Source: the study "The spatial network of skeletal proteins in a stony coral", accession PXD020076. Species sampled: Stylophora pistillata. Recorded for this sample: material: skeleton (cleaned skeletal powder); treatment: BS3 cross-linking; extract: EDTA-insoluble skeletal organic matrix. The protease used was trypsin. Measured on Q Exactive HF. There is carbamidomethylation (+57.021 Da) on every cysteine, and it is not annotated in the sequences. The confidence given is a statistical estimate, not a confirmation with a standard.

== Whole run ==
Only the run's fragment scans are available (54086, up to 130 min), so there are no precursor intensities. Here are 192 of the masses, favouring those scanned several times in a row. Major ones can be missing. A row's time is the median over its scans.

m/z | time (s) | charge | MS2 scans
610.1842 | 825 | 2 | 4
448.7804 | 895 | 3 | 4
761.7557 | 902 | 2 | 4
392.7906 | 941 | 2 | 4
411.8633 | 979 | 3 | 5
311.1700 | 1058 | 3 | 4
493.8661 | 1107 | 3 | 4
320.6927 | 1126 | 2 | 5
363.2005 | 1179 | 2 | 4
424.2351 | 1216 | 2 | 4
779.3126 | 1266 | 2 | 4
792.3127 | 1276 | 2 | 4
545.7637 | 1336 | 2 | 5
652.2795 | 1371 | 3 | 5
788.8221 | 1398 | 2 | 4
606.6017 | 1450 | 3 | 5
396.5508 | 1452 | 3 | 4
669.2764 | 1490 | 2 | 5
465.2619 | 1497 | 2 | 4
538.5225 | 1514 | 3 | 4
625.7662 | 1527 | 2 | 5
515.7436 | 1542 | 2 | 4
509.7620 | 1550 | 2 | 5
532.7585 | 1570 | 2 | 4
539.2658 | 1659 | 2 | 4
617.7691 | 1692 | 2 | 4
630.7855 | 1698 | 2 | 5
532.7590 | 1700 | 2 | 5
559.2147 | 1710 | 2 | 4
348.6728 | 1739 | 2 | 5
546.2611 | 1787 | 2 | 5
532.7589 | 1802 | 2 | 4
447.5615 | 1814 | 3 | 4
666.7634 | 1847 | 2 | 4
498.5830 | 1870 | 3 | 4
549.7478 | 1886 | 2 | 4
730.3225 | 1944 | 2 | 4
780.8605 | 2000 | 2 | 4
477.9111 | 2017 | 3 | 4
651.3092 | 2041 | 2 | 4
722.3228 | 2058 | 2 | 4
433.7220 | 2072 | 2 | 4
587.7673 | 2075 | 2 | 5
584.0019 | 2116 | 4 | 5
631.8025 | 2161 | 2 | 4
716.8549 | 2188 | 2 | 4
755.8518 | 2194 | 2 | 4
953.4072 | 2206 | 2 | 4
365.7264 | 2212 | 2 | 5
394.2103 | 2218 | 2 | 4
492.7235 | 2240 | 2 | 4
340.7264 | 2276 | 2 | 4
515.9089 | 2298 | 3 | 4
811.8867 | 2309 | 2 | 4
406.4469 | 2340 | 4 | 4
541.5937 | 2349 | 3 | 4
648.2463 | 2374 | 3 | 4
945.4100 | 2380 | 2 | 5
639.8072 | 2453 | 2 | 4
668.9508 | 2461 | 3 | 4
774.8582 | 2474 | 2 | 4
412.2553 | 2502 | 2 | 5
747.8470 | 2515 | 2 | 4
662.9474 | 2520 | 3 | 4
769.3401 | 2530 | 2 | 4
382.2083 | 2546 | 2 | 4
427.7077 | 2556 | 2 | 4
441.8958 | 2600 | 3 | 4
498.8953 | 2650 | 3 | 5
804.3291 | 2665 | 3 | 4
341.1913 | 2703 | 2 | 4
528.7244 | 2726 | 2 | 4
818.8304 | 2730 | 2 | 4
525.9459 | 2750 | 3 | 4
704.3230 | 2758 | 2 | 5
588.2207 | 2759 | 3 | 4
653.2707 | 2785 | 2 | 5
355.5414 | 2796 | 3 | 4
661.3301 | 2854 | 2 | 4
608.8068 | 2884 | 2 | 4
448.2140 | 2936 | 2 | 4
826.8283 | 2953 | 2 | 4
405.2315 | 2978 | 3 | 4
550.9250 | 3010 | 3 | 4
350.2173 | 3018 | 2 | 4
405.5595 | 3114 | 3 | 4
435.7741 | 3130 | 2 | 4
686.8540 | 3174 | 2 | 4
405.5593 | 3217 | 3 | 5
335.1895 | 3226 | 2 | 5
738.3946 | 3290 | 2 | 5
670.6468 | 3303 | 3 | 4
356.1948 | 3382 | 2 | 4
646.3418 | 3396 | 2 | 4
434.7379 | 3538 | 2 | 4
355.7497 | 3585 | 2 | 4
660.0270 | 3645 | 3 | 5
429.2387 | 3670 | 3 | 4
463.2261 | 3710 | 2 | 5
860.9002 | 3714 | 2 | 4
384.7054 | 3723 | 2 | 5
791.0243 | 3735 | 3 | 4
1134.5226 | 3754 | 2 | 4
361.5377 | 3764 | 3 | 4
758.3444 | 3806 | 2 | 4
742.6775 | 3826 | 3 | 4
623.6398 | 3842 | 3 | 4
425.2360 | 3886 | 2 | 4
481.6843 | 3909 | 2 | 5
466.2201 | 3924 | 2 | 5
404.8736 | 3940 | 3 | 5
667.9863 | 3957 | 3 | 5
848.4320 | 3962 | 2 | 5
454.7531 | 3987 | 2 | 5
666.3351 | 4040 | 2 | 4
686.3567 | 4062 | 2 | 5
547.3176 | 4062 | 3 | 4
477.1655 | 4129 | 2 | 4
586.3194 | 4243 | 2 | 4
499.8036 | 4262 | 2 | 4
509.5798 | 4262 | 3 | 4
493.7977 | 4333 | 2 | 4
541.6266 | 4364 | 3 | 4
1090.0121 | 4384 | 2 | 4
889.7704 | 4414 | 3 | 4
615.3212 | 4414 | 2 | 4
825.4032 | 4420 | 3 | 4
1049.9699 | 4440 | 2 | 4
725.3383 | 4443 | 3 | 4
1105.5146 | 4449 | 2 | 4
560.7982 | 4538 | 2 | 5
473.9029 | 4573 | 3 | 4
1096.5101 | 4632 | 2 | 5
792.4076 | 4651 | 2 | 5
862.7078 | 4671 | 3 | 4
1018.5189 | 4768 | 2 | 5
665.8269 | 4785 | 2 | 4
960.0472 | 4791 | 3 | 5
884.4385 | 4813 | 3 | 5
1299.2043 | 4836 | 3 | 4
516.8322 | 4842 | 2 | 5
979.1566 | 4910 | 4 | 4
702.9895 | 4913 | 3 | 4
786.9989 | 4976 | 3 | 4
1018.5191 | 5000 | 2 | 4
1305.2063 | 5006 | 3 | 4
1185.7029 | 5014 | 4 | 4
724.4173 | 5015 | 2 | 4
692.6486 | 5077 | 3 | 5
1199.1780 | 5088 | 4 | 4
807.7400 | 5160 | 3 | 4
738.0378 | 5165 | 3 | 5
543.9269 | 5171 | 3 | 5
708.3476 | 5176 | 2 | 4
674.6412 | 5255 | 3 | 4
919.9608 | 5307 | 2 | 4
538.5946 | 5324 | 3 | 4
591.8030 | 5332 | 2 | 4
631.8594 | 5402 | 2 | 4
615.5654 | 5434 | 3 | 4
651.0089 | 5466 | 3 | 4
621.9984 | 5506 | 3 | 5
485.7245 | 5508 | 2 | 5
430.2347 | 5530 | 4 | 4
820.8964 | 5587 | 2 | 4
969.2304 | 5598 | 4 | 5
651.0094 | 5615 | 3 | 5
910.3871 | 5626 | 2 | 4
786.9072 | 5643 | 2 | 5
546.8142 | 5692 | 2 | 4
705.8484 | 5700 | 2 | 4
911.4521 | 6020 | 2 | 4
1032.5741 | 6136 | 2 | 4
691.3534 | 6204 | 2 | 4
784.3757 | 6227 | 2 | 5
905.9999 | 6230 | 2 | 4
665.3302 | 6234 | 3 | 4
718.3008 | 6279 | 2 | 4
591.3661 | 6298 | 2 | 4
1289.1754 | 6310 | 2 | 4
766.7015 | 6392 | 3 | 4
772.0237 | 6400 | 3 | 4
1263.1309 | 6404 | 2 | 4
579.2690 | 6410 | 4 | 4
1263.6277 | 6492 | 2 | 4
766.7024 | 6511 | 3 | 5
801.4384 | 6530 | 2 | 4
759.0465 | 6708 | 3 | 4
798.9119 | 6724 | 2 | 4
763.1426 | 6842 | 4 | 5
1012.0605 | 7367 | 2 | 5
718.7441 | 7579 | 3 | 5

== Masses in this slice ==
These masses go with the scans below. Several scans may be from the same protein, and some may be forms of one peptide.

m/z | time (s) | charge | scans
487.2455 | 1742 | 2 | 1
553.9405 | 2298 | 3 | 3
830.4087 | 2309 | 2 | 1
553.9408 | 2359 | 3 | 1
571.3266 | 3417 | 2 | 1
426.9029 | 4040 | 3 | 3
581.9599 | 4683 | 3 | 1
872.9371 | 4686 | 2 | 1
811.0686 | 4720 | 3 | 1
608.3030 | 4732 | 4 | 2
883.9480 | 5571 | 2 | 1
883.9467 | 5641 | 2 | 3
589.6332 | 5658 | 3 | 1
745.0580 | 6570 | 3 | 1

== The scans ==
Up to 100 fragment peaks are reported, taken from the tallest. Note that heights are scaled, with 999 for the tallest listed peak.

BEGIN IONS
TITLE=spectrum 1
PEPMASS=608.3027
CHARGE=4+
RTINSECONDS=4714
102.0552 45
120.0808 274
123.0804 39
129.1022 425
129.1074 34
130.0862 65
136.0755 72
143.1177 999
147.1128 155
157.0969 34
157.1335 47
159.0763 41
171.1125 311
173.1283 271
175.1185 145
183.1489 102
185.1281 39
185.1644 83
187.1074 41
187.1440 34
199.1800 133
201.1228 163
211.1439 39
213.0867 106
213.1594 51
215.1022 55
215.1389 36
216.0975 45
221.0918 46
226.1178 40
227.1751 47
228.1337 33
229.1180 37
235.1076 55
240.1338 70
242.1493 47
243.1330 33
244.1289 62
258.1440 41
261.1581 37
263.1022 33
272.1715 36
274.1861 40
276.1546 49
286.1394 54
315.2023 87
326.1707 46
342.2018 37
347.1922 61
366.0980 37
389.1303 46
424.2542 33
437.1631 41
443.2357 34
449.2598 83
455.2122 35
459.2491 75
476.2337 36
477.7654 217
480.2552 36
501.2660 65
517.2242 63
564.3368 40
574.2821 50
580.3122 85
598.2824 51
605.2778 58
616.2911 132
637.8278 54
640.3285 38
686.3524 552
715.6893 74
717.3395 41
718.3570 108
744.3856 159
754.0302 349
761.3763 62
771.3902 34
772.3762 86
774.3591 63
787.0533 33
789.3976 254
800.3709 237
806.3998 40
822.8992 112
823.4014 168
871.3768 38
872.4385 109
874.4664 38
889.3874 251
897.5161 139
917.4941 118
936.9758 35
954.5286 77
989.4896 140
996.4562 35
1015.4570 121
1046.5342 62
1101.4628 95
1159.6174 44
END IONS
Possible peptides: {"AVN[Deamidated]GTDKVTGDPDLEKALEEAEK": 0.90}
Protein: Collagen alpha-6(VI) chain (COL6A6, A0A2B4SLF6)
Fragment matches:
* 102.0552 = imm(E)
* 129.1022 = y1-H2O
* 130.0862 = y1-NH3
* 143.1177 = a2
* 147.1128 = y1
* 157.1335 = int(AL-CO)
* 159.0763 = int(GT)
* 171.1125 = b2
* 173.1283 = int(VT-CO)
* 185.1281 = int(AL)
* 187.1074 = int(VN[Deamidated]-CO)
* 201.1228 = int(VT)
* 213.0867 = int(DP)
* 215.1022 = int(VN[Deamidated])
* 215.1389 = int(LE-CO)
* 229.1180 = int(DL)
* 243.1330 = int(LE)
* 244.1289 = int(DK)
* 258.1440 = a3
* 276.1546 = y2
* 286.1394 = b3
* 326.1707 = int(PDL)
* 347.1922 = y3
* 389.1303 = int(N[Deamidated]GTD)
* 455.2122 = int(PDLE)
* 459.2491 = y8²⁺
* 476.2337 = y4
* 580.3122 = y10²⁺
* 605.2778 = y5
* 637.8278 = y11²⁺
* 686.3524 = y12²⁺
* 715.6893 = y20³⁺
* 718.3570 = y6
* 754.0302 = y21³⁺
* 771.3902 = y7-H2O
* 772.3762 = y14²⁺
* 787.0533 = y22³⁺
* 789.3976 = y7
* 822.8992 = y15²⁺
* 823.4014 = y15²⁺+i
* 872.4385 = y16²⁺
* 917.4941 = y8
* 1046.5342 = y9
* 1159.6174 = y10

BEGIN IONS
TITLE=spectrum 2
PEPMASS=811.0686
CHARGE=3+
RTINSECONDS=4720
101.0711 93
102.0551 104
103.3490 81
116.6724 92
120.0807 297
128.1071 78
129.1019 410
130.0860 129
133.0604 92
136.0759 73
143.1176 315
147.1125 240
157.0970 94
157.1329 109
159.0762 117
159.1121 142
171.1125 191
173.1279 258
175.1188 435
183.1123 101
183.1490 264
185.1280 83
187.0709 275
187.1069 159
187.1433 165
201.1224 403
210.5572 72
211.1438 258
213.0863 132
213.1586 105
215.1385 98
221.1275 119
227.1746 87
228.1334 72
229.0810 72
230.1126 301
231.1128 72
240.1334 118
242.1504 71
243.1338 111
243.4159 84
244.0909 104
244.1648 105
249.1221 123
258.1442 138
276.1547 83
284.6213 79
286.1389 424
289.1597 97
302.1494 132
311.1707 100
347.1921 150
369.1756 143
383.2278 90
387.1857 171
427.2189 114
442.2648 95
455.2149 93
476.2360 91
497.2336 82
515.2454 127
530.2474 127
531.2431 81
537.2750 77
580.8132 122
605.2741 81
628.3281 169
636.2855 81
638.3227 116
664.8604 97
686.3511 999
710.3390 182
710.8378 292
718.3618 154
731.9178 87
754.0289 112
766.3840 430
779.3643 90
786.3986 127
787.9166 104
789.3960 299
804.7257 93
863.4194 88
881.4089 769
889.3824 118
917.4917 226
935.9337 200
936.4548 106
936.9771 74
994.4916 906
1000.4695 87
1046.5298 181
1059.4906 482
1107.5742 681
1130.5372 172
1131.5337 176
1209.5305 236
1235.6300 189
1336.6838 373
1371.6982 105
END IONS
Possible peptides: {"AVN[Deamidated]GTDKVTGDPDLEKALEEAEK picked at isotope +1": 0.90}
Protein: Collagen alpha-6(VI) chain (COL6A6, A0A2B4SLF6)
Fragment matches:
* 102.0551 = imm(E)
* 129.1019 = y1-H2O
* 130.0860 = y1-NH3
* 143.1176 = a2
* 147.1125 = y1
* 171.1125 = b2
* 258.1442 = a3
* 276.1547 = y2
* 286.1389 = b3
* 347.1921 = y3
* 442.2648 = int(LEKA)
* 455.2149 = int(PDLE)
* 476.2360 = y4
* 530.2474 = b11²⁺
* 605.2741 = y5
* 636.2855 = b13²⁺
* 686.3511 = y12²⁺
* 718.3618 = y6
* 754.0289 = y21³⁺
* 786.3986 = b8
* 789.3960 = y7
* 804.7257 = p-H2O³⁺
* 863.4194 = y16-H2O²⁺
* 917.4917 = y8
* 1046.5298 = y9
* 1059.4906 = b11
* 1130.5372 = y21²⁺
* 1371.6982 = y12

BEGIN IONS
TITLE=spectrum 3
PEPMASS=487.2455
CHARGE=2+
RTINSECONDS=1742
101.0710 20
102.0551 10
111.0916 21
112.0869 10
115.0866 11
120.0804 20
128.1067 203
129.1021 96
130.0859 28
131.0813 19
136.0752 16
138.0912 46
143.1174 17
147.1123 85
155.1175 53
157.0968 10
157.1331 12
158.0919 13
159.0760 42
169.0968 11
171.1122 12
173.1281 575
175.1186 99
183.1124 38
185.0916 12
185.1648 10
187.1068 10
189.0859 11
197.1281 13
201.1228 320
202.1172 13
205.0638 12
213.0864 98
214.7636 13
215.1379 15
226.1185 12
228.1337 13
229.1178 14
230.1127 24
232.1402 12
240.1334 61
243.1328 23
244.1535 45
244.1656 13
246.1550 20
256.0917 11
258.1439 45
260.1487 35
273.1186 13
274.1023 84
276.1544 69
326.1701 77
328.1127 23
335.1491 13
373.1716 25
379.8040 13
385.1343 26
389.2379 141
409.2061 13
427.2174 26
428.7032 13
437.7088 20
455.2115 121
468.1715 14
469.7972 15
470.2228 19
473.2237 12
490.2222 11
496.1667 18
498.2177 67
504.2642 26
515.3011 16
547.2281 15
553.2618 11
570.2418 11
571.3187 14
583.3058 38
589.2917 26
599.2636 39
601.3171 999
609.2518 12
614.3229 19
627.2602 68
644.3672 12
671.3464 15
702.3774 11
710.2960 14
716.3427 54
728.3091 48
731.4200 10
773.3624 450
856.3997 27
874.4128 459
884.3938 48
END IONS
Possible peptides: {"VTGDPDLEK": 0.99}
Protein: Collagen alpha-6(VI) chain (COL6A6, A0A2B4SLF6)
Fragment matches:
* 102.0551 = imm(E)
* 129.1021 = y1-H2O
* 130.0859 = y1-NH3
* 131.0813 = int(TG-CO)
* 147.1123 = y1
* 159.0760 = int(TG)
* 173.1281 = a2
* 183.1124 = b2-H2O
* 185.0916 = int(DP-CO)
* 201.1228 = b2
* 213.0864 = int(DP)
* 215.1379 = int(LE-CO)
* 229.1178 = int(DL)
* 240.1334 = b3-H2O
* 243.1328 = int(LE)
* 256.0917 = int(TGD-H2O)
* 258.1439 = b3
* 274.1023 = int(TGD)
* 276.1544 = y2
* 326.1701 = int(PDL)
* 328.1127 = int(DPD)
* 373.1716 = b4
* 385.1343 = int(GDPD)
* 389.2379 = y3
* 428.7032 = y8-H2O²⁺
* 437.7088 = y8²⁺
* 455.2115 = int(PDLE)
* 470.2228 = b5
* 504.2642 = y4
* 583.3058 = y5-H2O
* 601.3171 = y5
* 716.3427 = y6
* 773.3624 = y7
* 856.3997 = y8-H2O
* 874.4128 = y8

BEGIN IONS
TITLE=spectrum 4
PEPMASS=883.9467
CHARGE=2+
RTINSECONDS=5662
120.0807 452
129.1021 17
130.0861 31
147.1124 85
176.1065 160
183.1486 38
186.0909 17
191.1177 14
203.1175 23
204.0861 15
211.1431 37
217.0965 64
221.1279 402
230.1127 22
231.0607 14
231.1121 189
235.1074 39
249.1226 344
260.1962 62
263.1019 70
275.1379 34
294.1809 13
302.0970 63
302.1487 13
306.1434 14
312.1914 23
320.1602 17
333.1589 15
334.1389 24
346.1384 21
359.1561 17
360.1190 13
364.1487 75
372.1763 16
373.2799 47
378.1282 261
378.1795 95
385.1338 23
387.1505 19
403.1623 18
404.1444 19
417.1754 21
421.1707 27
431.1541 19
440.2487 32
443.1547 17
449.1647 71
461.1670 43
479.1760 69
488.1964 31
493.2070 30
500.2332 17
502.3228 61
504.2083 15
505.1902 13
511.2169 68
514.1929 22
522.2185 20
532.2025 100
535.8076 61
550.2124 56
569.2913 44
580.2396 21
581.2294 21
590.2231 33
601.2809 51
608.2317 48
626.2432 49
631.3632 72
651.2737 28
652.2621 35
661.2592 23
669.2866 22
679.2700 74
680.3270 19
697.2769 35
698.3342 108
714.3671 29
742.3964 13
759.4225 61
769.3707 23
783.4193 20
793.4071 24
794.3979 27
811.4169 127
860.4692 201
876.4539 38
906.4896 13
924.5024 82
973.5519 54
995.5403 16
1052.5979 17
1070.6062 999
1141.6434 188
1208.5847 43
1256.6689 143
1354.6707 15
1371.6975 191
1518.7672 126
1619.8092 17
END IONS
Possible peptides: {"FTFDN[Deamidated]APITQEELIK": 0.99}
Protein: Collagen alpha-6(VI) chain (COL6A6, A0A2B4SLF6)
Fragment matches:
* 120.0807 = imm(F)
* 129.1021 = y1-H2O
* 130.0861 = y1-NH3
* 147.1124 = y1
* 183.1486 = int(PI-CO)
* 211.1431 = int(PI)
* 221.1279 = a2
* 230.1127 = int(TQ)
* 231.0607 = int(DN[Deamidated])
* 231.1121 = b2-H2O
* 235.1074 = int(FD-CO)
* 249.1226 = b2
* 260.1962 = y2
* 263.1019 = int(FD)
* 294.1809 = int(PIT-H2O)
* 302.0970 = int(DN[Deamidated]A)
* 312.1914 = int(PIT)
* 346.1384 = int(TFD-H2O)
* 359.1561 = int(TQE)
* 364.1487 = int(TFD)
* 372.1763 = int(EEL)
* 373.2799 = y3
* 378.1282 = int(FDN[Deamidated])
* 378.1795 = b3-H2O
* 387.1505 = int(QEE)
* 440.2487 = int(PITQ)
* 449.1647 = int(FDN[Deamidated]A)
* 479.1760 = int(TFDN[Deamidated])
* 488.1964 = int(TQEE)
* 493.2070 = b4-H2O
* 500.2332 = int(QEEL)
* 502.3228 = y4
* 511.2169 = b4
* 535.8076 = y9²⁺
* 569.2913 = int(PITQE)
* 608.2317 = b5-H2O
* 626.2432 = b5
* 631.3632 = y5
* 669.2866 = a6
* 679.2700 = b6-H2O
* 697.2769 = b6
* 698.3342 = int(PITQEE)
* 742.3964 = y6-NH3
* 759.4225 = y6
* 860.4692 = y7
* 973.5519 = y8
* 1052.5979 = y9-H2O
* 1070.6062 = y9
* 1141.6434 = y10
* 1256.6689 = y11
* 1354.6707 = y12-NH3
* 1371.6975 = y12
* 1518.7672 = y13
* 1619.8092 = y14

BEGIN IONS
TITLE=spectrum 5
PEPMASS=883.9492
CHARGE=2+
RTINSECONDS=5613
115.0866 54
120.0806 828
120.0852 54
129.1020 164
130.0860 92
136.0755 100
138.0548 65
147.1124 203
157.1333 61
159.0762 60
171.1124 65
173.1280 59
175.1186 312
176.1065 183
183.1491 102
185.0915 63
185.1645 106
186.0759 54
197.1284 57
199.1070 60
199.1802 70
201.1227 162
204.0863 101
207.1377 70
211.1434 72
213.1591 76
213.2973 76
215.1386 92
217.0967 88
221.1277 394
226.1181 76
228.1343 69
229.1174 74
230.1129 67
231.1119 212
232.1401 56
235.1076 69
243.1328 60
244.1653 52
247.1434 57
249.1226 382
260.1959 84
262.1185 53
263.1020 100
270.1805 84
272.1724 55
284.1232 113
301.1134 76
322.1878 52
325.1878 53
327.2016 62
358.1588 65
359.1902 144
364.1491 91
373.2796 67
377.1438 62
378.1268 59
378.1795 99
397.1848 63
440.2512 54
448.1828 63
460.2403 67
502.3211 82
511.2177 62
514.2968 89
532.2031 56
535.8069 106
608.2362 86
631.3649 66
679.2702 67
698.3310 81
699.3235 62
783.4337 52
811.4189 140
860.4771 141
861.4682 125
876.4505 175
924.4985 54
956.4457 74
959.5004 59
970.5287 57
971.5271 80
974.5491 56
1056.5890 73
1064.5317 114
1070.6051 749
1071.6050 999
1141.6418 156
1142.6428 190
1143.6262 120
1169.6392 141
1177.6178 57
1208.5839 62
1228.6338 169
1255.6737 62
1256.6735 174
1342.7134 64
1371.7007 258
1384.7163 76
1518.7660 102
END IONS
The same precursor as scan 4. Shared peaks include that scan's y5, y7, y9, y9²⁺, y10, y11, y12 and y13.
Possible peptides: {"FTFDN[Deamidated]APITQEELIK": 0.98}
Protein: Collagen alpha-6(VI) chain (COL6A6, A0A2B4SLF6)
Fragment matches:
* 120.0806 = imm(F)
* 129.1020 = y1-H2O
* 130.0860 = y1-NH3
* 147.1124 = y1
* 221.1277 = a2
* 231.1119 = b2-H2O
* 249.1226 = b2
* 260.1959 = y2
* 284.1232 = int(N[Deamidated]AP)
* 364.1491 = int(TFD)
* 373.2796 = y3
* 378.1268 = int(FDN[Deamidated])
* 378.1795 = b3-H2O
* 440.2512 = int(PITQ)
* 502.3211 = y4
* 511.2177 = b4
* 535.8069 = y9²⁺
* 608.2362 = b5-H2O
* 631.3649 = y5
* 679.2702 = b6-H2O
* 698.3310 = int(PITQEE)
* 860.4771 = y7
* 1070.6051 = y9
* 1071.6050 = y9+i
* 1141.6418 = y10
* 1142.6428 = y10+i
* 1256.6735 = y11
* 1371.7007 = y12
* 1518.7660 = y13

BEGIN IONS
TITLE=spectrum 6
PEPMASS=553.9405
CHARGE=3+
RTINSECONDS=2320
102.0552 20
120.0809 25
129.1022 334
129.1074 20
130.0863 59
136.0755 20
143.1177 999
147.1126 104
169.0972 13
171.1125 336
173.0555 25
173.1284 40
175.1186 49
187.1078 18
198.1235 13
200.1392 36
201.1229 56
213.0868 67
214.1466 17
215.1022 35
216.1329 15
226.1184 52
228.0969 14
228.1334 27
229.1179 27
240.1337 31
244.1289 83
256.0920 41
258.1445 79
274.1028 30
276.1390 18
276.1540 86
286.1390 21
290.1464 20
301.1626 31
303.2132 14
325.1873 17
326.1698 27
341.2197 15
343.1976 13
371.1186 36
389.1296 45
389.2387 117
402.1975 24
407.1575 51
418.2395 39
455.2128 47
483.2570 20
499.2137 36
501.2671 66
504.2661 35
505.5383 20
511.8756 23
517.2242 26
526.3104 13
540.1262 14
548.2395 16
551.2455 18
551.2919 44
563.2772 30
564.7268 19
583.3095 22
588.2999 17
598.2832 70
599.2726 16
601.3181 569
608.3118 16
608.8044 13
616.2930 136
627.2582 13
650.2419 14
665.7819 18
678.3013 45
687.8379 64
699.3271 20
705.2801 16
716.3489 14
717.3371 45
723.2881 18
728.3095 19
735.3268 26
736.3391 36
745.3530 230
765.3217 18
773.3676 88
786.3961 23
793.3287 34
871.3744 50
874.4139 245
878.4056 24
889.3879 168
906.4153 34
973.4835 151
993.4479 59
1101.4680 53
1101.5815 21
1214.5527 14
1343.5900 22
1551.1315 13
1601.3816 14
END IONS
Relative to scan 1, the neutral mass is about 770.38 Da lighter. Recurring here: scan 1's b2, b3, y1 and y2. Shifted by that mass, divided by the ion's charge: that scan's y10 to 389.2387 (y3 here), y12²⁺ to 301.1626 (y5²⁺ here).
Possible peptides: {"AVN[Deamidated]GTDKVTGDPDLEK": 0.99}
Protein: Collagen alpha-6(VI) chain (COL6A6, A0A2B4SLF6)
Fragment matches:
* 102.0552 = imm(E)
* 129.1022 = y1-H2O
* 130.0863 = y1-NH3
* 143.1177 = a2
* 147.1126 = y1
* 171.1125 = b2
* 173.0555 = int(N[Deamidated]G)
* 173.1284 = int(VT-CO)
* 187.1078 = int(VN[Deamidated]-CO)
* 201.1229 = int(VT)
* 213.0868 = int(DP)
* 215.1022 = int(VN[Deamidated])
* 216.1329 = int(DK-CO)
* 229.1179 = int(DL)
* 244.1289 = int(DK)
* 256.0920 = int(N[Deamidated]GT-H2O)
* 258.1445 = a3
* 274.1028 = int(N[Deamidated]GT)
* 276.1540 = y2
* 286.1390 = b3
* 301.1626 = y5²⁺
* 326.1698 = int(PDL)
* 343.1976 = int(DKV)
* 389.1296 = int(N[Deamidated]GTD)
* 389.2387 = y3
* 402.1975 = int(GTDK)
* 455.2128 = int(PDLE)
* 504.2661 = y4
* 551.2919 = y10²⁺
* 583.3095 = y5-H2O
* 601.3181 = y5
* 608.8044 = y11²⁺
* 687.8379 = y13²⁺
* 716.3489 = y6
* 745.3530 = y14²⁺
* 773.3676 = y7
* 786.3961 = b8
* 874.4139 = y8
* 973.4835 = y9
* 1101.5815 = y10

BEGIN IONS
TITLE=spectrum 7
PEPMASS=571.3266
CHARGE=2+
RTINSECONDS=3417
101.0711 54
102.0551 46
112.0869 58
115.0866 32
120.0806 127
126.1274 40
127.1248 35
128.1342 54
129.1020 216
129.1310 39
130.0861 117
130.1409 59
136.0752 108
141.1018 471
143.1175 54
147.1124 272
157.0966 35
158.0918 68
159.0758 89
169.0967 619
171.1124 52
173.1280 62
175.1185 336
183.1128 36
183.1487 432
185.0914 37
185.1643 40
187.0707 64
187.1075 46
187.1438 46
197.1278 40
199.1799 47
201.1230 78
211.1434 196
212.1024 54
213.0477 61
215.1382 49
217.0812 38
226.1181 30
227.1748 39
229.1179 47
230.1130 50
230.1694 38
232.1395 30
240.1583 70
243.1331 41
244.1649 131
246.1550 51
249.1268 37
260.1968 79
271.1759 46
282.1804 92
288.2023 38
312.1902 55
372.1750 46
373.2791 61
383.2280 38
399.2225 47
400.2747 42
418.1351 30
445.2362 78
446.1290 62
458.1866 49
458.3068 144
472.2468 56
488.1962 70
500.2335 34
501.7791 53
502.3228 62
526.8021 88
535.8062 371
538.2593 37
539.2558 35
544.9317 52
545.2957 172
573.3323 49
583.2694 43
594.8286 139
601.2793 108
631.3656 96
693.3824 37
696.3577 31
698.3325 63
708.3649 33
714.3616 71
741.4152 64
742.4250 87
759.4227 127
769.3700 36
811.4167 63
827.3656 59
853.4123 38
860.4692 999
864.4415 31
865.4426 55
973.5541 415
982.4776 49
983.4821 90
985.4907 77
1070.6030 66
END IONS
Relative to scan 4, the neutral mass is about 625.24 Da lighter. The peaks in common include scan 4's y3, y4, y5, y6, y7, y8, y9 and y9²⁺.
Possible peptides: {"APITQEELIK": 0.99}
Protein: Collagen alpha-6(VI) chain (COL6A6, A0A2B4SLF6)
Fragment matches:
* 101.0711 = imm(Q)
* 102.0551 = imm(E)
* 129.1020 = y1-H2O
* 130.0861 = y1-NH3
* 141.1018 = a2
* 147.1124 = y1
* 169.0967 = b2
* 183.1487 = int(PI-CO)
* 187.1438 = int(IT-CO)
* 197.1278 = int(IT-H2O)
* 199.1799 = int(LI-CO)
* 211.1434 = int(PI)
* 212.1024 = int(TQ-H2O)
* 215.1382 = int(IT)
* 227.1748 = int(LI)
* 230.1130 = int(TQ)
* 243.1331 = int(EL)
* 260.1968 = y2
* 282.1804 = b3
* 312.1902 = int(PIT)
* 372.1750 = int(EEL)
* 373.2791 = y3
* 383.2280 = b4
* 488.1962 = int(TQEE)
* 500.2335 = int(QEEL)
* 502.3228 = y4
* 526.8021 = y9-H2O²⁺
* 535.8062 = y9²⁺
* 631.3656 = y5
* 698.3325 = int(PITQEE)
* 741.4152 = y6-H2O
* 759.4227 = y6
* 769.3700 = b7
* 860.4692 = y7
* 864.4415 = b8-H2O
* 973.5541 = y8
* 1070.6030 = y9

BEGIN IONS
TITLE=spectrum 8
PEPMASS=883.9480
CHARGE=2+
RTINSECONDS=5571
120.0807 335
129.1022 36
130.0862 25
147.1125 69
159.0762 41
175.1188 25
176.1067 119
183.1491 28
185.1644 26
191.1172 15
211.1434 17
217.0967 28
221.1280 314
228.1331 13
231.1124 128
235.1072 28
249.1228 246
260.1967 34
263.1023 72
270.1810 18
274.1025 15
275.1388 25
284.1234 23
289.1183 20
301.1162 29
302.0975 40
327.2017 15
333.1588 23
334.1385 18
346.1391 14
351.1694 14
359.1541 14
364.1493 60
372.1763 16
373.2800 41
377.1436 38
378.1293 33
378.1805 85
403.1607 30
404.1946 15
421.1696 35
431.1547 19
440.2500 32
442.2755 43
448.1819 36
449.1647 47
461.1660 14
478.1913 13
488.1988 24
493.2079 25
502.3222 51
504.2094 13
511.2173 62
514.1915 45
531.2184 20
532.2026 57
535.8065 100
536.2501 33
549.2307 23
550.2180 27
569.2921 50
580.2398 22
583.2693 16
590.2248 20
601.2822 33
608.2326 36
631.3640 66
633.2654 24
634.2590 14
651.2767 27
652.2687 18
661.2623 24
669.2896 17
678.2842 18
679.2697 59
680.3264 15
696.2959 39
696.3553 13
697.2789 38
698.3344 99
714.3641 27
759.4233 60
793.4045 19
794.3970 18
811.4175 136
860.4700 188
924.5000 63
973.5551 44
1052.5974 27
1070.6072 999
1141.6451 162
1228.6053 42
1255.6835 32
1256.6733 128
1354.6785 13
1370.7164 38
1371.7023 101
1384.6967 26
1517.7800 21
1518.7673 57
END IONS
The same precursor as scan 5. The peaks in common include that scan's y5, y7, y9, y9²⁺, y10, y11, y12 and y13.
Possible peptides: {"FTFDN[Deamidated]APITQEELIK": 0.98}
Protein: Collagen alpha-6(VI) chain (COL6A6, A0A2B4SLF6)
Fragment matches:
* 120.0807 = imm(F)
* 129.1022 = y1-H2O
* 130.0862 = y1-NH3
* 147.1125 = y1
* 183.1491 = int(PI-CO)
* 211.1434 = int(PI)
* 221.1280 = a2
* 231.1124 = b2-H2O
* 235.1072 = int(FD-CO)
* 249.1228 = b2
* 260.1967 = y2
* 263.1023 = int(FD)
* 284.1234 = int(N[Deamidated]AP)
* 302.0975 = int(DN[Deamidated]A)
* 346.1391 = int(TFD-H2O)
* 359.1541 = int(TQE)
* 364.1493 = int(TFD)
* 372.1763 = int(EEL)
* 373.2800 = y3
* 378.1293 = int(FDN[Deamidated])
* 378.1805 = b3-H2O
* 440.2500 = int(PITQ)
* 449.1647 = int(FDN[Deamidated]A)
* 488.1988 = int(TQEE)
* 493.2079 = b4-H2O
* 502.3222 = y4
* 511.2173 = b4
* 535.8065 = y9²⁺
* 569.2921 = int(PITQE)
* 608.2326 = b5-H2O
* 631.3640 = y5
* 669.2896 = a6
* 679.2697 = b6-H2O
* 697.2789 = b6
* 698.3344 = int(PITQEE)
* 759.4233 = y6
* 860.4700 = y7
* 973.5551 = y8
* 1052.5974 = y9-H2O
* 1070.6072 = y9
* 1141.6451 = y10
* 1256.6733 = y11
* 1354.6785 = y12-NH3
* 1371.7023 = y12
* 1518.7673 = y13

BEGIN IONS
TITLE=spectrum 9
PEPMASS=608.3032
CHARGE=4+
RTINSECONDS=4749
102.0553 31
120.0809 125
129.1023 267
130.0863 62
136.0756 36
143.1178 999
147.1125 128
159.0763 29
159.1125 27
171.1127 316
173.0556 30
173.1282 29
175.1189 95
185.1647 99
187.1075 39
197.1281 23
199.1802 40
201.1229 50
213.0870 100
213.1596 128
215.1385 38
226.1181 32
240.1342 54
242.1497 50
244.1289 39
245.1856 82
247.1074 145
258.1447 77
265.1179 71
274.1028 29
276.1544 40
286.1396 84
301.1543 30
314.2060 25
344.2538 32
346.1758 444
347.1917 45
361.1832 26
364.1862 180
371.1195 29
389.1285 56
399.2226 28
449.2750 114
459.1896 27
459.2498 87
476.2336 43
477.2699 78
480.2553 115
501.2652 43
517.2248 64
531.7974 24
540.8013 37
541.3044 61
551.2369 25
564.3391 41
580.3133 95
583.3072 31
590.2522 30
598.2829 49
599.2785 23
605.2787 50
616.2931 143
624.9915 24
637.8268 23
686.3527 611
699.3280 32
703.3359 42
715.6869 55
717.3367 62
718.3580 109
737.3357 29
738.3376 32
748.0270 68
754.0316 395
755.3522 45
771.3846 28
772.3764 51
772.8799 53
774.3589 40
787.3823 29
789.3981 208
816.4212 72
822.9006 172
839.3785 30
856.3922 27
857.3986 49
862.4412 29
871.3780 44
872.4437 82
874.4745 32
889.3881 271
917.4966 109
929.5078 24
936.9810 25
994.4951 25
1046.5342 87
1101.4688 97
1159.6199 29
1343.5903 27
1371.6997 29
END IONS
Same precursor as scan 1. Recurring here: scan 1's y10, y10²⁺, y11²⁺, y12²⁺, y14²⁺, y15²⁺, y20³⁺ and y21³⁺.
Possible peptides: {"AVN[Deamidated]GTDKVTGDPDLEKALEEAEK": 0.95}
Protein: Collagen alpha-6(VI) chain (COL6A6, A0A2B4SLF6)
Fragment matches:
* 102.0553 = imm(E)
* 129.1023 = y1-H2O
* 130.0863 = y1-NH3
* 143.1178 = a2
* 147.1125 = y1
* 159.0763 = int(GT)
* 171.1127 = b2
* 173.0556 = int(N[Deamidated]G)
* 173.1282 = int(VT-CO)
* 201.1229 = int(VT)
* 213.0870 = int(DP)
* 244.1289 = int(DK)
* 258.1447 = a3
* 274.1028 = int(N[Deamidated]GT)
* 276.1544 = y2
* 286.1396 = b3
* 347.1917 = y3
* 389.1285 = int(N[Deamidated]GTD)
* 459.2498 = y8²⁺
* 476.2336 = y4
* 580.3133 = y10²⁺
* 583.3072 = int(PDLEK)
* 605.2787 = y5
* 637.8268 = y11²⁺
* 686.3527 = y12²⁺
* 715.6869 = y20³⁺
* 718.3580 = y6
* 754.0316 = y21³⁺
* 771.3846 = y7-H2O
* 772.3764 = y14²⁺
* 772.8799 = y14²⁺+i
* 789.3981 = y7
* 822.9006 = y15²⁺
* 917.4966 = y8
* 1046.5342 = y9
* 1159.6199 = y10
* 1371.6997 = y12

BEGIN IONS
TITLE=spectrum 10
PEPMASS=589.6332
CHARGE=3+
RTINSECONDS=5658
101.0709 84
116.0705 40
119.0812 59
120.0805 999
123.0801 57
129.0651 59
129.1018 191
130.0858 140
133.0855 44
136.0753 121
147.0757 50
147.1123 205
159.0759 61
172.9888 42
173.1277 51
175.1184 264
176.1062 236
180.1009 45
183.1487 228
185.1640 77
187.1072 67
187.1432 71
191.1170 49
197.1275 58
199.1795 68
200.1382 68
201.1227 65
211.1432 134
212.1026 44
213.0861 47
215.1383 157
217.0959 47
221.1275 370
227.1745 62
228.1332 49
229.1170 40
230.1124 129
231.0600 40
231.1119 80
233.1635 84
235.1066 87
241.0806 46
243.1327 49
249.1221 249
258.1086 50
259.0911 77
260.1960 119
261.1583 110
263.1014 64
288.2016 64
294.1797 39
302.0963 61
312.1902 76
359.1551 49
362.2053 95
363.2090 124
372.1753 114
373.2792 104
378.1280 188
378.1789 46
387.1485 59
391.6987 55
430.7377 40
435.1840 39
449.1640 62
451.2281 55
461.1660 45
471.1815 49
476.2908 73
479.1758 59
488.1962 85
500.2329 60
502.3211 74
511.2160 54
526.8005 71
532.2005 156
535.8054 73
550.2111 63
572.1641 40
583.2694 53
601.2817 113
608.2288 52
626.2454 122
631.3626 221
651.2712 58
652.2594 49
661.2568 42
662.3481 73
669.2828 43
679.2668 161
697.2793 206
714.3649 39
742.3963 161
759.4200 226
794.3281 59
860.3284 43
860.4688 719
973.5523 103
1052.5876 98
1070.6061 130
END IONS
The same neutral mass as scan 4, at another charge and at about the same time. The peaks in common include scan 4's y3, y4, y5, y6, y7, y8, y9 and y9²⁺.
Possible peptides: {"FTFDN[Deamidated]APITQEELIK": 0.98}
Protein: Collagen alpha-6(VI) chain (COL6A6, A0A2B4SLF6)
Fragment matches:
* 101.0709 = imm(Q)
* 120.0805 = imm(F)
* 129.1018 = y1-H2O
* 130.0858 = y1-NH3
* 147.1123 = y1
* 183.1487 = int(PI-CO)
* 187.1432 = y3²⁺
* 197.1275 = int(IT-H2O)
* 199.1795 = int(LI-CO)
* 211.1432 = int(PI)
* 212.1026 = int(TQ-H2O)
* 215.1383 = int(IT)
* 221.1275 = a2
* 227.1745 = int(LI)
* 230.1124 = int(TQ)
* 231.0600 = int(DN[Deamidated])
* 231.1119 = b2-H2O
* 235.1066 = int(FD-CO)
* 241.0806 = int(EE-H2O)
* 243.1327 = int(EL)
* 249.1221 = b2
* 258.1086 = int(QE)
* 259.0911 = int(EE)
* 260.1960 = y2
* 263.1014 = int(FD)
* 294.1797 = int(PIT-H2O)
* 302.0963 = int(DN[Deamidated]A)
* 312.1902 = int(PIT)
* 359.1551 = int(TQE)
* 372.1753 = int(EEL)
* 373.2792 = y3
* 378.1280 = int(FDN[Deamidated])
* 378.1789 = b3-H2O
* 387.1485 = int(QEE)
* 430.7377 = y7²⁺
* 449.1640 = int(FDN[Deamidated]A)
* 479.1758 = int(TFDN[Deamidated])
* 488.1962 = int(TQEE)
* 500.2329 = int(QEEL)
* 502.3211 = y4
* 511.2160 = b4
* 526.8005 = y9-H2O²⁺
* 535.8054 = y9²⁺
* 608.2288 = b5-H2O
* 626.2454 = b5
* 631.3626 = y5
* 669.2828 = a6
* 679.2668 = b6-H2O
* 697.2793 = b6
* 742.3963 = y6-NH3
* 759.4200 = y6
* 794.3281 = b7
* 860.4688 = y7
* 973.5523 = y8
* 1052.5876 = y9-H2O
* 1070.6061 = y9

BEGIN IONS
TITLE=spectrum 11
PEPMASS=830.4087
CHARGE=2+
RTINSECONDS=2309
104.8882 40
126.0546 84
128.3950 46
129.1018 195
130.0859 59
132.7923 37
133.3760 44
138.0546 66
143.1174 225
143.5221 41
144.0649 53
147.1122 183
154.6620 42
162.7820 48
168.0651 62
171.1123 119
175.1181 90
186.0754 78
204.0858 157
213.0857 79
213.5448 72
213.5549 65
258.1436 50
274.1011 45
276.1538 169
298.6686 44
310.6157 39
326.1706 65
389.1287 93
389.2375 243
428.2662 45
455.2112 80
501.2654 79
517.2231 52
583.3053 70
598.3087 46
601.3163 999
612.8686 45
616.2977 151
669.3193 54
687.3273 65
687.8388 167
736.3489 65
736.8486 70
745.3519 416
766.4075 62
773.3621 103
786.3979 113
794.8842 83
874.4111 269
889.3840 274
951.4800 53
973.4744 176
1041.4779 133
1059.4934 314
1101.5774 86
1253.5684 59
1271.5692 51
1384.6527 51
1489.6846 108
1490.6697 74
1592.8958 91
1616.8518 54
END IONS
Same neutral mass as scan 6, at another charge and at about the same time. The peaks in common include that scan's y3, y5, y7, y8, y9, y10, y13²⁺ and y14²⁺.
Possible peptides: {"AVN[Deamidated]GTDKVTGDPDLEK": 0.99}
Protein: Collagen alpha-6(VI) chain (COL6A6, A0A2B4SLF6)
Fragment matches:
* 129.1018 = y1-H2O
* 130.0859 = y1-NH3
* 143.1174 = a2
* 147.1122 = y1
* 171.1123 = b2
* 213.0857 = int(DP)
* 258.1436 = a3
* 274.1011 = int(N[Deamidated]GT)
* 276.1538 = y2
* 326.1706 = int(PDL)
* 389.1287 = int(N[Deamidated]GTD)
* 389.2375 = y3
* 455.2112 = int(PDLE)
* 583.3053 = y5-H2O
* 601.3163 = y5
* 669.3193 = b7-H2O
* 687.3273 = b7
* 687.8388 = y13²⁺
* 736.3489 = y14-H2O²⁺
* 736.8486 = y14-H2O²⁺+i
* 745.3519 = y14²⁺
* 773.3621 = y7
* 786.3979 = b8
* 794.8842 = y15²⁺
* 874.4111 = y8
* 973.4744 = y9
* 1041.4779 = b11-H2O
* 1059.4934 = b11
* 1101.5774 = y10
* 1253.5684 = b13-H2O
* 1271.5692 = b13
* 1384.6527 = b14
* 1489.6846 = y14

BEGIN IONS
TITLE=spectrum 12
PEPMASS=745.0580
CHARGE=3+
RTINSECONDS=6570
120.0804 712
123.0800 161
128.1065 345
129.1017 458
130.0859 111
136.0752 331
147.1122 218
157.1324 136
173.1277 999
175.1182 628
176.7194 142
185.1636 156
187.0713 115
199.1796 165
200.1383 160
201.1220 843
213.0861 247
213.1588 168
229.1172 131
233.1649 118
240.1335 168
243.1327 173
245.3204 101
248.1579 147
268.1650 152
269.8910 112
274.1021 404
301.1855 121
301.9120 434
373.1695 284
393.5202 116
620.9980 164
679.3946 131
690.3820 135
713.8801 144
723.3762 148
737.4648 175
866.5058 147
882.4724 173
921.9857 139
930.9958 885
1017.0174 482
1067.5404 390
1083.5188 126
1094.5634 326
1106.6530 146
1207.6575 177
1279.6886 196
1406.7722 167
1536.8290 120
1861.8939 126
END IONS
Against scan 3, the neutral mass is about 1259.68 Da heavier. The peaks in common include scan 3's b2, b4 and y1. Shifted by that mass, divided by the ion's charge: that scan's y8²⁺ to 1067.5404 (y19²⁺ here).
Possible peptides: {"VTGDPDLEKALEEAEKLFTK": 0.90}
Protein: Collagen alpha-6(VI) chain (COL6A6, A0A2B4SLF6)
Fragment matches:
* 120.0804 = imm(F)
* 129.1017 = y1-H2O
* 130.0859 = y1-NH3
* 147.1122 = y1
* 173.1277 = a2
* 200.1383 = int(KA)
* 201.1220 = b2
* 213.0861 = int(DP)
* 229.1172 = int(DL)
* 240.1335 = b3-H2O
* 243.1327 = int(LE)
* 248.1579 = y2
* 274.1021 = int(TGD)
* 373.1695 = b4
* 882.4724 = y15²⁺
* 921.9857 = y16-H2O²⁺
* 930.9958 = y16²⁺
* 1017.0174 = y18²⁺
* 1067.5404 = y19²⁺
* 1094.5634 = y9
* 1207.6575 = y10
* 1406.7722 = y12

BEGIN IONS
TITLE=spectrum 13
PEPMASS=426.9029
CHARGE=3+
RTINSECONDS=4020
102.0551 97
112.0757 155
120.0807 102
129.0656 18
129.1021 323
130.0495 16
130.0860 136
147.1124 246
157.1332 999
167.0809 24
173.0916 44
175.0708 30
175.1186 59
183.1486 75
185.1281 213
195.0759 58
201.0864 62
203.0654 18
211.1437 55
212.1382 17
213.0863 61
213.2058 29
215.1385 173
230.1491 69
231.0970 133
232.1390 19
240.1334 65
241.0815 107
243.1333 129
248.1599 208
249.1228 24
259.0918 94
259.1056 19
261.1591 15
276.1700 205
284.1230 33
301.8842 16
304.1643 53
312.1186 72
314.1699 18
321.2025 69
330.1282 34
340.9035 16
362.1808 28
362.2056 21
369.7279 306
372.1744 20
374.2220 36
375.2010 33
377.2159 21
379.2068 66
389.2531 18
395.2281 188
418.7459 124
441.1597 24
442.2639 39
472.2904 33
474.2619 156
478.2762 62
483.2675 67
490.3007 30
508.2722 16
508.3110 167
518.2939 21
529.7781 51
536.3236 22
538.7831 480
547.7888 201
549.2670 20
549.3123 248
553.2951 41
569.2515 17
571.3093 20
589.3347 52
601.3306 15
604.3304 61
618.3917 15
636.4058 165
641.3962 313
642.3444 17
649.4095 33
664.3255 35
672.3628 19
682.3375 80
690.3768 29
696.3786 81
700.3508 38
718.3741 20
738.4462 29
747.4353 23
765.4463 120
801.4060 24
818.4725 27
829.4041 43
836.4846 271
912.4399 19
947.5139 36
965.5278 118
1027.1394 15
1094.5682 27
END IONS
Against scan 12, the neutral mass is about 954.47 Da lighter. Shared peaks include that scan's y1, y2 and y9.
Possible peptides: {"ALEEAEKLFTK": 0.99}
Protein: Collagen alpha-6(VI) chain (COL6A6, A0A2B4SLF6)
Fragment matches:
* 102.0551 = imm(E)
* 120.0807 = imm(F)
* 129.1021 = y1-H2O
* 130.0860 = y1-NH3
* 147.1124 = y1
* 157.1332 = a2
* 173.0916 = int(EA-CO)
* 185.1281 = b2
* 201.0864 = int(EA)
* 215.1385 = int(LE-CO)
* 230.1491 = y2-H2O
* 231.0970 = int(EE-CO)
* 241.0815 = int(EE-H2O)
* 243.1333 = int(LE)
* 248.1599 = y2
* 249.1228 = int(FT)
* 259.0918 = int(EE)
* 261.1591 = int(LF)
* 312.1186 = int(EEA-H2O)
* 314.1699 = b3
* 330.1282 = int(EEA)
* 362.2056 = int(LFT)
* 372.1744 = int(LEE)
* 374.2220 = y6-H2O²⁺
* 377.2159 = y3-H2O
* 389.2531 = int(KLF)
* 395.2281 = y3
* 418.7459 = y7²⁺
* 442.2639 = int(AEKL)
* 474.2619 = y8-H2O²⁺
* 483.2675 = y8²⁺
* 490.3007 = y4-H2O
* 508.3110 = y4
* 518.2939 = int(EKLF)
* 538.7831 = y9-H2O²⁺
* 547.7888 = y9²⁺
* 604.3304 = y10²⁺
* 618.3917 = y5-H2O
* 636.4058 = y5
* 747.4353 = y6-H2O
* 765.4463 = y6
* 818.4725 = y7-H2O
* 836.4846 = y7
* 947.5139 = y8-H2O
* 965.5278 = y8
* 1094.5682 = y9

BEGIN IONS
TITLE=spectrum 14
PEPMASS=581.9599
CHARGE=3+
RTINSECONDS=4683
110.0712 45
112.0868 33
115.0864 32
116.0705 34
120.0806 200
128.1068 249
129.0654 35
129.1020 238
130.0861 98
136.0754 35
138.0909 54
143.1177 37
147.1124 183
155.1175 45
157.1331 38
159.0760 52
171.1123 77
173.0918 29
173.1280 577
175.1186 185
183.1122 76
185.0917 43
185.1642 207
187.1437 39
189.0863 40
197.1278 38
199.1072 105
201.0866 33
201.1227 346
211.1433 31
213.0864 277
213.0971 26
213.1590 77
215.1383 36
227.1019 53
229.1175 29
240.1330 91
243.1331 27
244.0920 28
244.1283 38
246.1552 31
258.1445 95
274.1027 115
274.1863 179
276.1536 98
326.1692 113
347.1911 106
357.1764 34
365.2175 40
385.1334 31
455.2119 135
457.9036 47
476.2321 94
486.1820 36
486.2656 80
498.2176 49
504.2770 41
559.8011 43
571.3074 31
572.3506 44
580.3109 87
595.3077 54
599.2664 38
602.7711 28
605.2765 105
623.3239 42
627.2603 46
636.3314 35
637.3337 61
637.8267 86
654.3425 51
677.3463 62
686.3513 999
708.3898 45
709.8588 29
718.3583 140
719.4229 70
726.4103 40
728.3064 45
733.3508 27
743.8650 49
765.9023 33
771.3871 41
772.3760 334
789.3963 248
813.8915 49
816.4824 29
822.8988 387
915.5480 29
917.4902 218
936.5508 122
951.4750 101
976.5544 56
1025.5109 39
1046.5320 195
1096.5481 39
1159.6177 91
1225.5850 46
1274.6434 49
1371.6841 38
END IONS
Relative to scan 12, this peptide measures about 489.29 Da lighter. The peaks in common include that scan's b2 and y1. Shifted by that mass, divided by the ion's charge: scan 12's y9 to 605.2765 (y5 here), y10 to 718.3583 (y6 here), y12 to 917.4902 (y8 here), y15²⁺ to 637.8267 (y11²⁺ here), y16²⁺ to 686.3513 (y12²⁺ here).
Possible peptides: {"VTGDPDLEKALEEAEK": 0.99}
Protein: Collagen alpha-6(VI) chain (COL6A6, A0A2B4SLF6)
Fragment matches:
* 129.1020 = y1-H2O
* 130.0861 = y1-NH3
* 147.1124 = y1
* 159.0760 = int(TG)
* 173.0918 = int(EA-CO)
* 173.1280 = a2
* 183.1122 = b2-H2O
* 185.0917 = int(DP-CO)
* 201.0866 = int(EA)
* 201.1227 = b2
* 213.0864 = int(DP)
* 215.1383 = int(LE-CO)
* 229.1175 = int(DL)
* 240.1330 = b3-H2O
* 243.1331 = int(LE)
* 258.1445 = b3
* 274.1027 = int(TGD)
* 276.1536 = y2
* 326.1692 = int(PDL)
* 347.1911 = y3
* 385.1334 = int(GDPD)
* 455.2119 = int(PDLE)
* 476.2321 = y4
* 571.3074 = y10-H2O²⁺
* 580.3109 = y10²⁺
* 605.2765 = y5
* 637.8267 = y11²⁺
* 654.3425 = int(PDLEKA)
* 677.3463 = y12-H2O²⁺
* 686.3513 = y12²⁺
* 718.3583 = y6
* 743.8650 = y13²⁺
* 771.3871 = y7-H2O
* 772.3760 = y14²⁺
* 789.3963 = y7
* 813.8915 = y15-H2O²⁺
* 822.8988 = y15²⁺
* 917.4902 = y8
* 1046.5320 = y9
* 1159.6177 = y10
* 1274.6434 = y11
* 1371.6841 = y12

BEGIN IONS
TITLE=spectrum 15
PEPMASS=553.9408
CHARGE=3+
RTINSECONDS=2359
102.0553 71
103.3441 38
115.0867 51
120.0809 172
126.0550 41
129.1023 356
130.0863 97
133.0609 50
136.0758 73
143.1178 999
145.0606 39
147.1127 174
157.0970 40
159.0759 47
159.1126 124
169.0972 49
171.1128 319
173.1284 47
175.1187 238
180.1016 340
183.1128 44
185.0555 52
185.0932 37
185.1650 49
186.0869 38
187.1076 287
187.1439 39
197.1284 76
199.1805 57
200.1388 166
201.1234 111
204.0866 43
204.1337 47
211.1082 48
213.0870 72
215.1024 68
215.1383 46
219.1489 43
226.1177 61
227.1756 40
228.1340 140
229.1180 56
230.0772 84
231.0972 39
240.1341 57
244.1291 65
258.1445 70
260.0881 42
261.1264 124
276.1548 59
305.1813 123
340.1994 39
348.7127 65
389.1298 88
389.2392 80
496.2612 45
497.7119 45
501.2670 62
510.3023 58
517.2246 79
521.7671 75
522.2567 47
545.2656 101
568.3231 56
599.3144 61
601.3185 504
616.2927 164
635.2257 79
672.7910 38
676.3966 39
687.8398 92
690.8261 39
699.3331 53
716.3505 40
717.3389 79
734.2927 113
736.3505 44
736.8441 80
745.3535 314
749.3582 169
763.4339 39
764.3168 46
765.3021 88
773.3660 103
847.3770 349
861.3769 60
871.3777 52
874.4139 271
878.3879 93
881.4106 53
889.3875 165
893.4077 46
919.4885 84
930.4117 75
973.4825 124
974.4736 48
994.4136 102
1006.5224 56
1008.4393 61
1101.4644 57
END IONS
Same precursor as scan 6. Shared peaks include scan 6's y3, y5, y6, y7, y8, y9, y13²⁺ and y14²⁺.
Possible peptides: {"AVN[Deamidated]GTDKVTGDPDLEK": 0.90}
Protein: Collagen alpha-6(VI) chain (COL6A6, A0A2B4SLF6)
Fragment matches:
* 102.0553 = imm(E)
* 129.1023 = y1-H2O
* 130.0863 = y1-NH3
* 143.1178 = a2
* 147.1127 = y1
* 171.1128 = b2
* 258.1445 = a3
* 276.1548 = y2
* 389.1298 = int(N[Deamidated]GTD)
* 389.2392 = y3
* 601.3185 = y5
* 687.8398 = y13²⁺
* 716.3505 = y6
* 736.3505 = y14-H2O²⁺
* 736.8441 = y14-NH3²⁺
* 745.3535 = y14²⁺
* 773.3660 = y7
* 874.4139 = y8
* 973.4825 = y9

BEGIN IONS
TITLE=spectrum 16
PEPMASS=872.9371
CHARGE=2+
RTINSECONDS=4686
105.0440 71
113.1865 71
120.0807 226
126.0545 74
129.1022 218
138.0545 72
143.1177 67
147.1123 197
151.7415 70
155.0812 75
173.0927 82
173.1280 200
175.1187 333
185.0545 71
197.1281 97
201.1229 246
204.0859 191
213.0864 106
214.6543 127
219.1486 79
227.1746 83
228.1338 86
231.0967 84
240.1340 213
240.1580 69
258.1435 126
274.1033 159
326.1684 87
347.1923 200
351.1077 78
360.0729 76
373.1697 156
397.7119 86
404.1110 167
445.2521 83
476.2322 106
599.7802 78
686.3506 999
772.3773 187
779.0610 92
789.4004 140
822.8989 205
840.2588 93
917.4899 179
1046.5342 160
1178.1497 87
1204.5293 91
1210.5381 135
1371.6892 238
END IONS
Possible peptides: {"VTGDPDLEKALEEAEK picked at isotope +1": 0.99}
Protein: Collagen alpha-6(VI) chain (COL6A6, A0A2B4SLF6)
Fragment matches:
* 129.1022 = y1-H2O
* 147.1123 = y1
* 173.1280 = a2
* 201.1229 = b2
* 213.0864 = int(DP)
* 240.1340 = b3-H2O
* 258.1435 = b3
* 274.1033 = int(TGD)
* 326.1684 = int(PDL)
* 347.1923 = y3
* 373.1697 = b4
* 476.2322 = y4
* 686.3506 = y12²⁺
* 772.3773 = y14²⁺
* 789.4004 = y7
* 822.8989 = y15²⁺
* 917.4899 = y8
* 1046.5342 = y9
* 1371.6892 = y12

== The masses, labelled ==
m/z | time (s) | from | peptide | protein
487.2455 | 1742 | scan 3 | VTGDPDLEK | COL6A6
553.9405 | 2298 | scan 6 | AVN[Deamidated]GTDKVTGDPDLEK | COL6A6
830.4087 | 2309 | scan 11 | AVN[Deamidated]GTDKVTGDPDLEK | COL6A6
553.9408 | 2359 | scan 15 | AVN[Deamidated]GTDKVTGDPDLEK | COL6A6
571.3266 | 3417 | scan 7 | APITQEELIK | COL6A6
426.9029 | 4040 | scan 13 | ALEEAEKLFTK | COL6A6
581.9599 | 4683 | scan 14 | VTGDPDLEKALEEAEK | COL6A6
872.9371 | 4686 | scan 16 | VTGDPDLEKALEEAEK picked at isotope +1 | COL6A6
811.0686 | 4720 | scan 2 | AVN[Deamidated]GTDKVTGDPDLEKALEEAEK picked at isotope +1 | COL6A6
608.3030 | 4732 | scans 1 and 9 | AVN[Deamidated]GTDKVTGDPDLEKALEEAEK | COL6A6
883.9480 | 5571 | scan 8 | FTFDN[Deamidated]APITQEELIK | COL6A6
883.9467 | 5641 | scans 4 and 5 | FTFDN[Deamidated]APITQEELIK | COL6A6
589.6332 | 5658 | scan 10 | FTFDN[Deamidated]APITQEELIK | COL6A6
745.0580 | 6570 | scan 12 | VTGDPDLEKALEEAEKLFTK | COL6A6

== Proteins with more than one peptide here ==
- Scans 1, 2, 3, 4, 5, 6, 7, 8, 9, 10, 11, 12, 13, 14, 15 and 16: 8 peptides of Collagen alpha-6(VI) chain (COL6A6, A0A2B4SLF6). These scans cover residues 904-945 of its 1805 residues.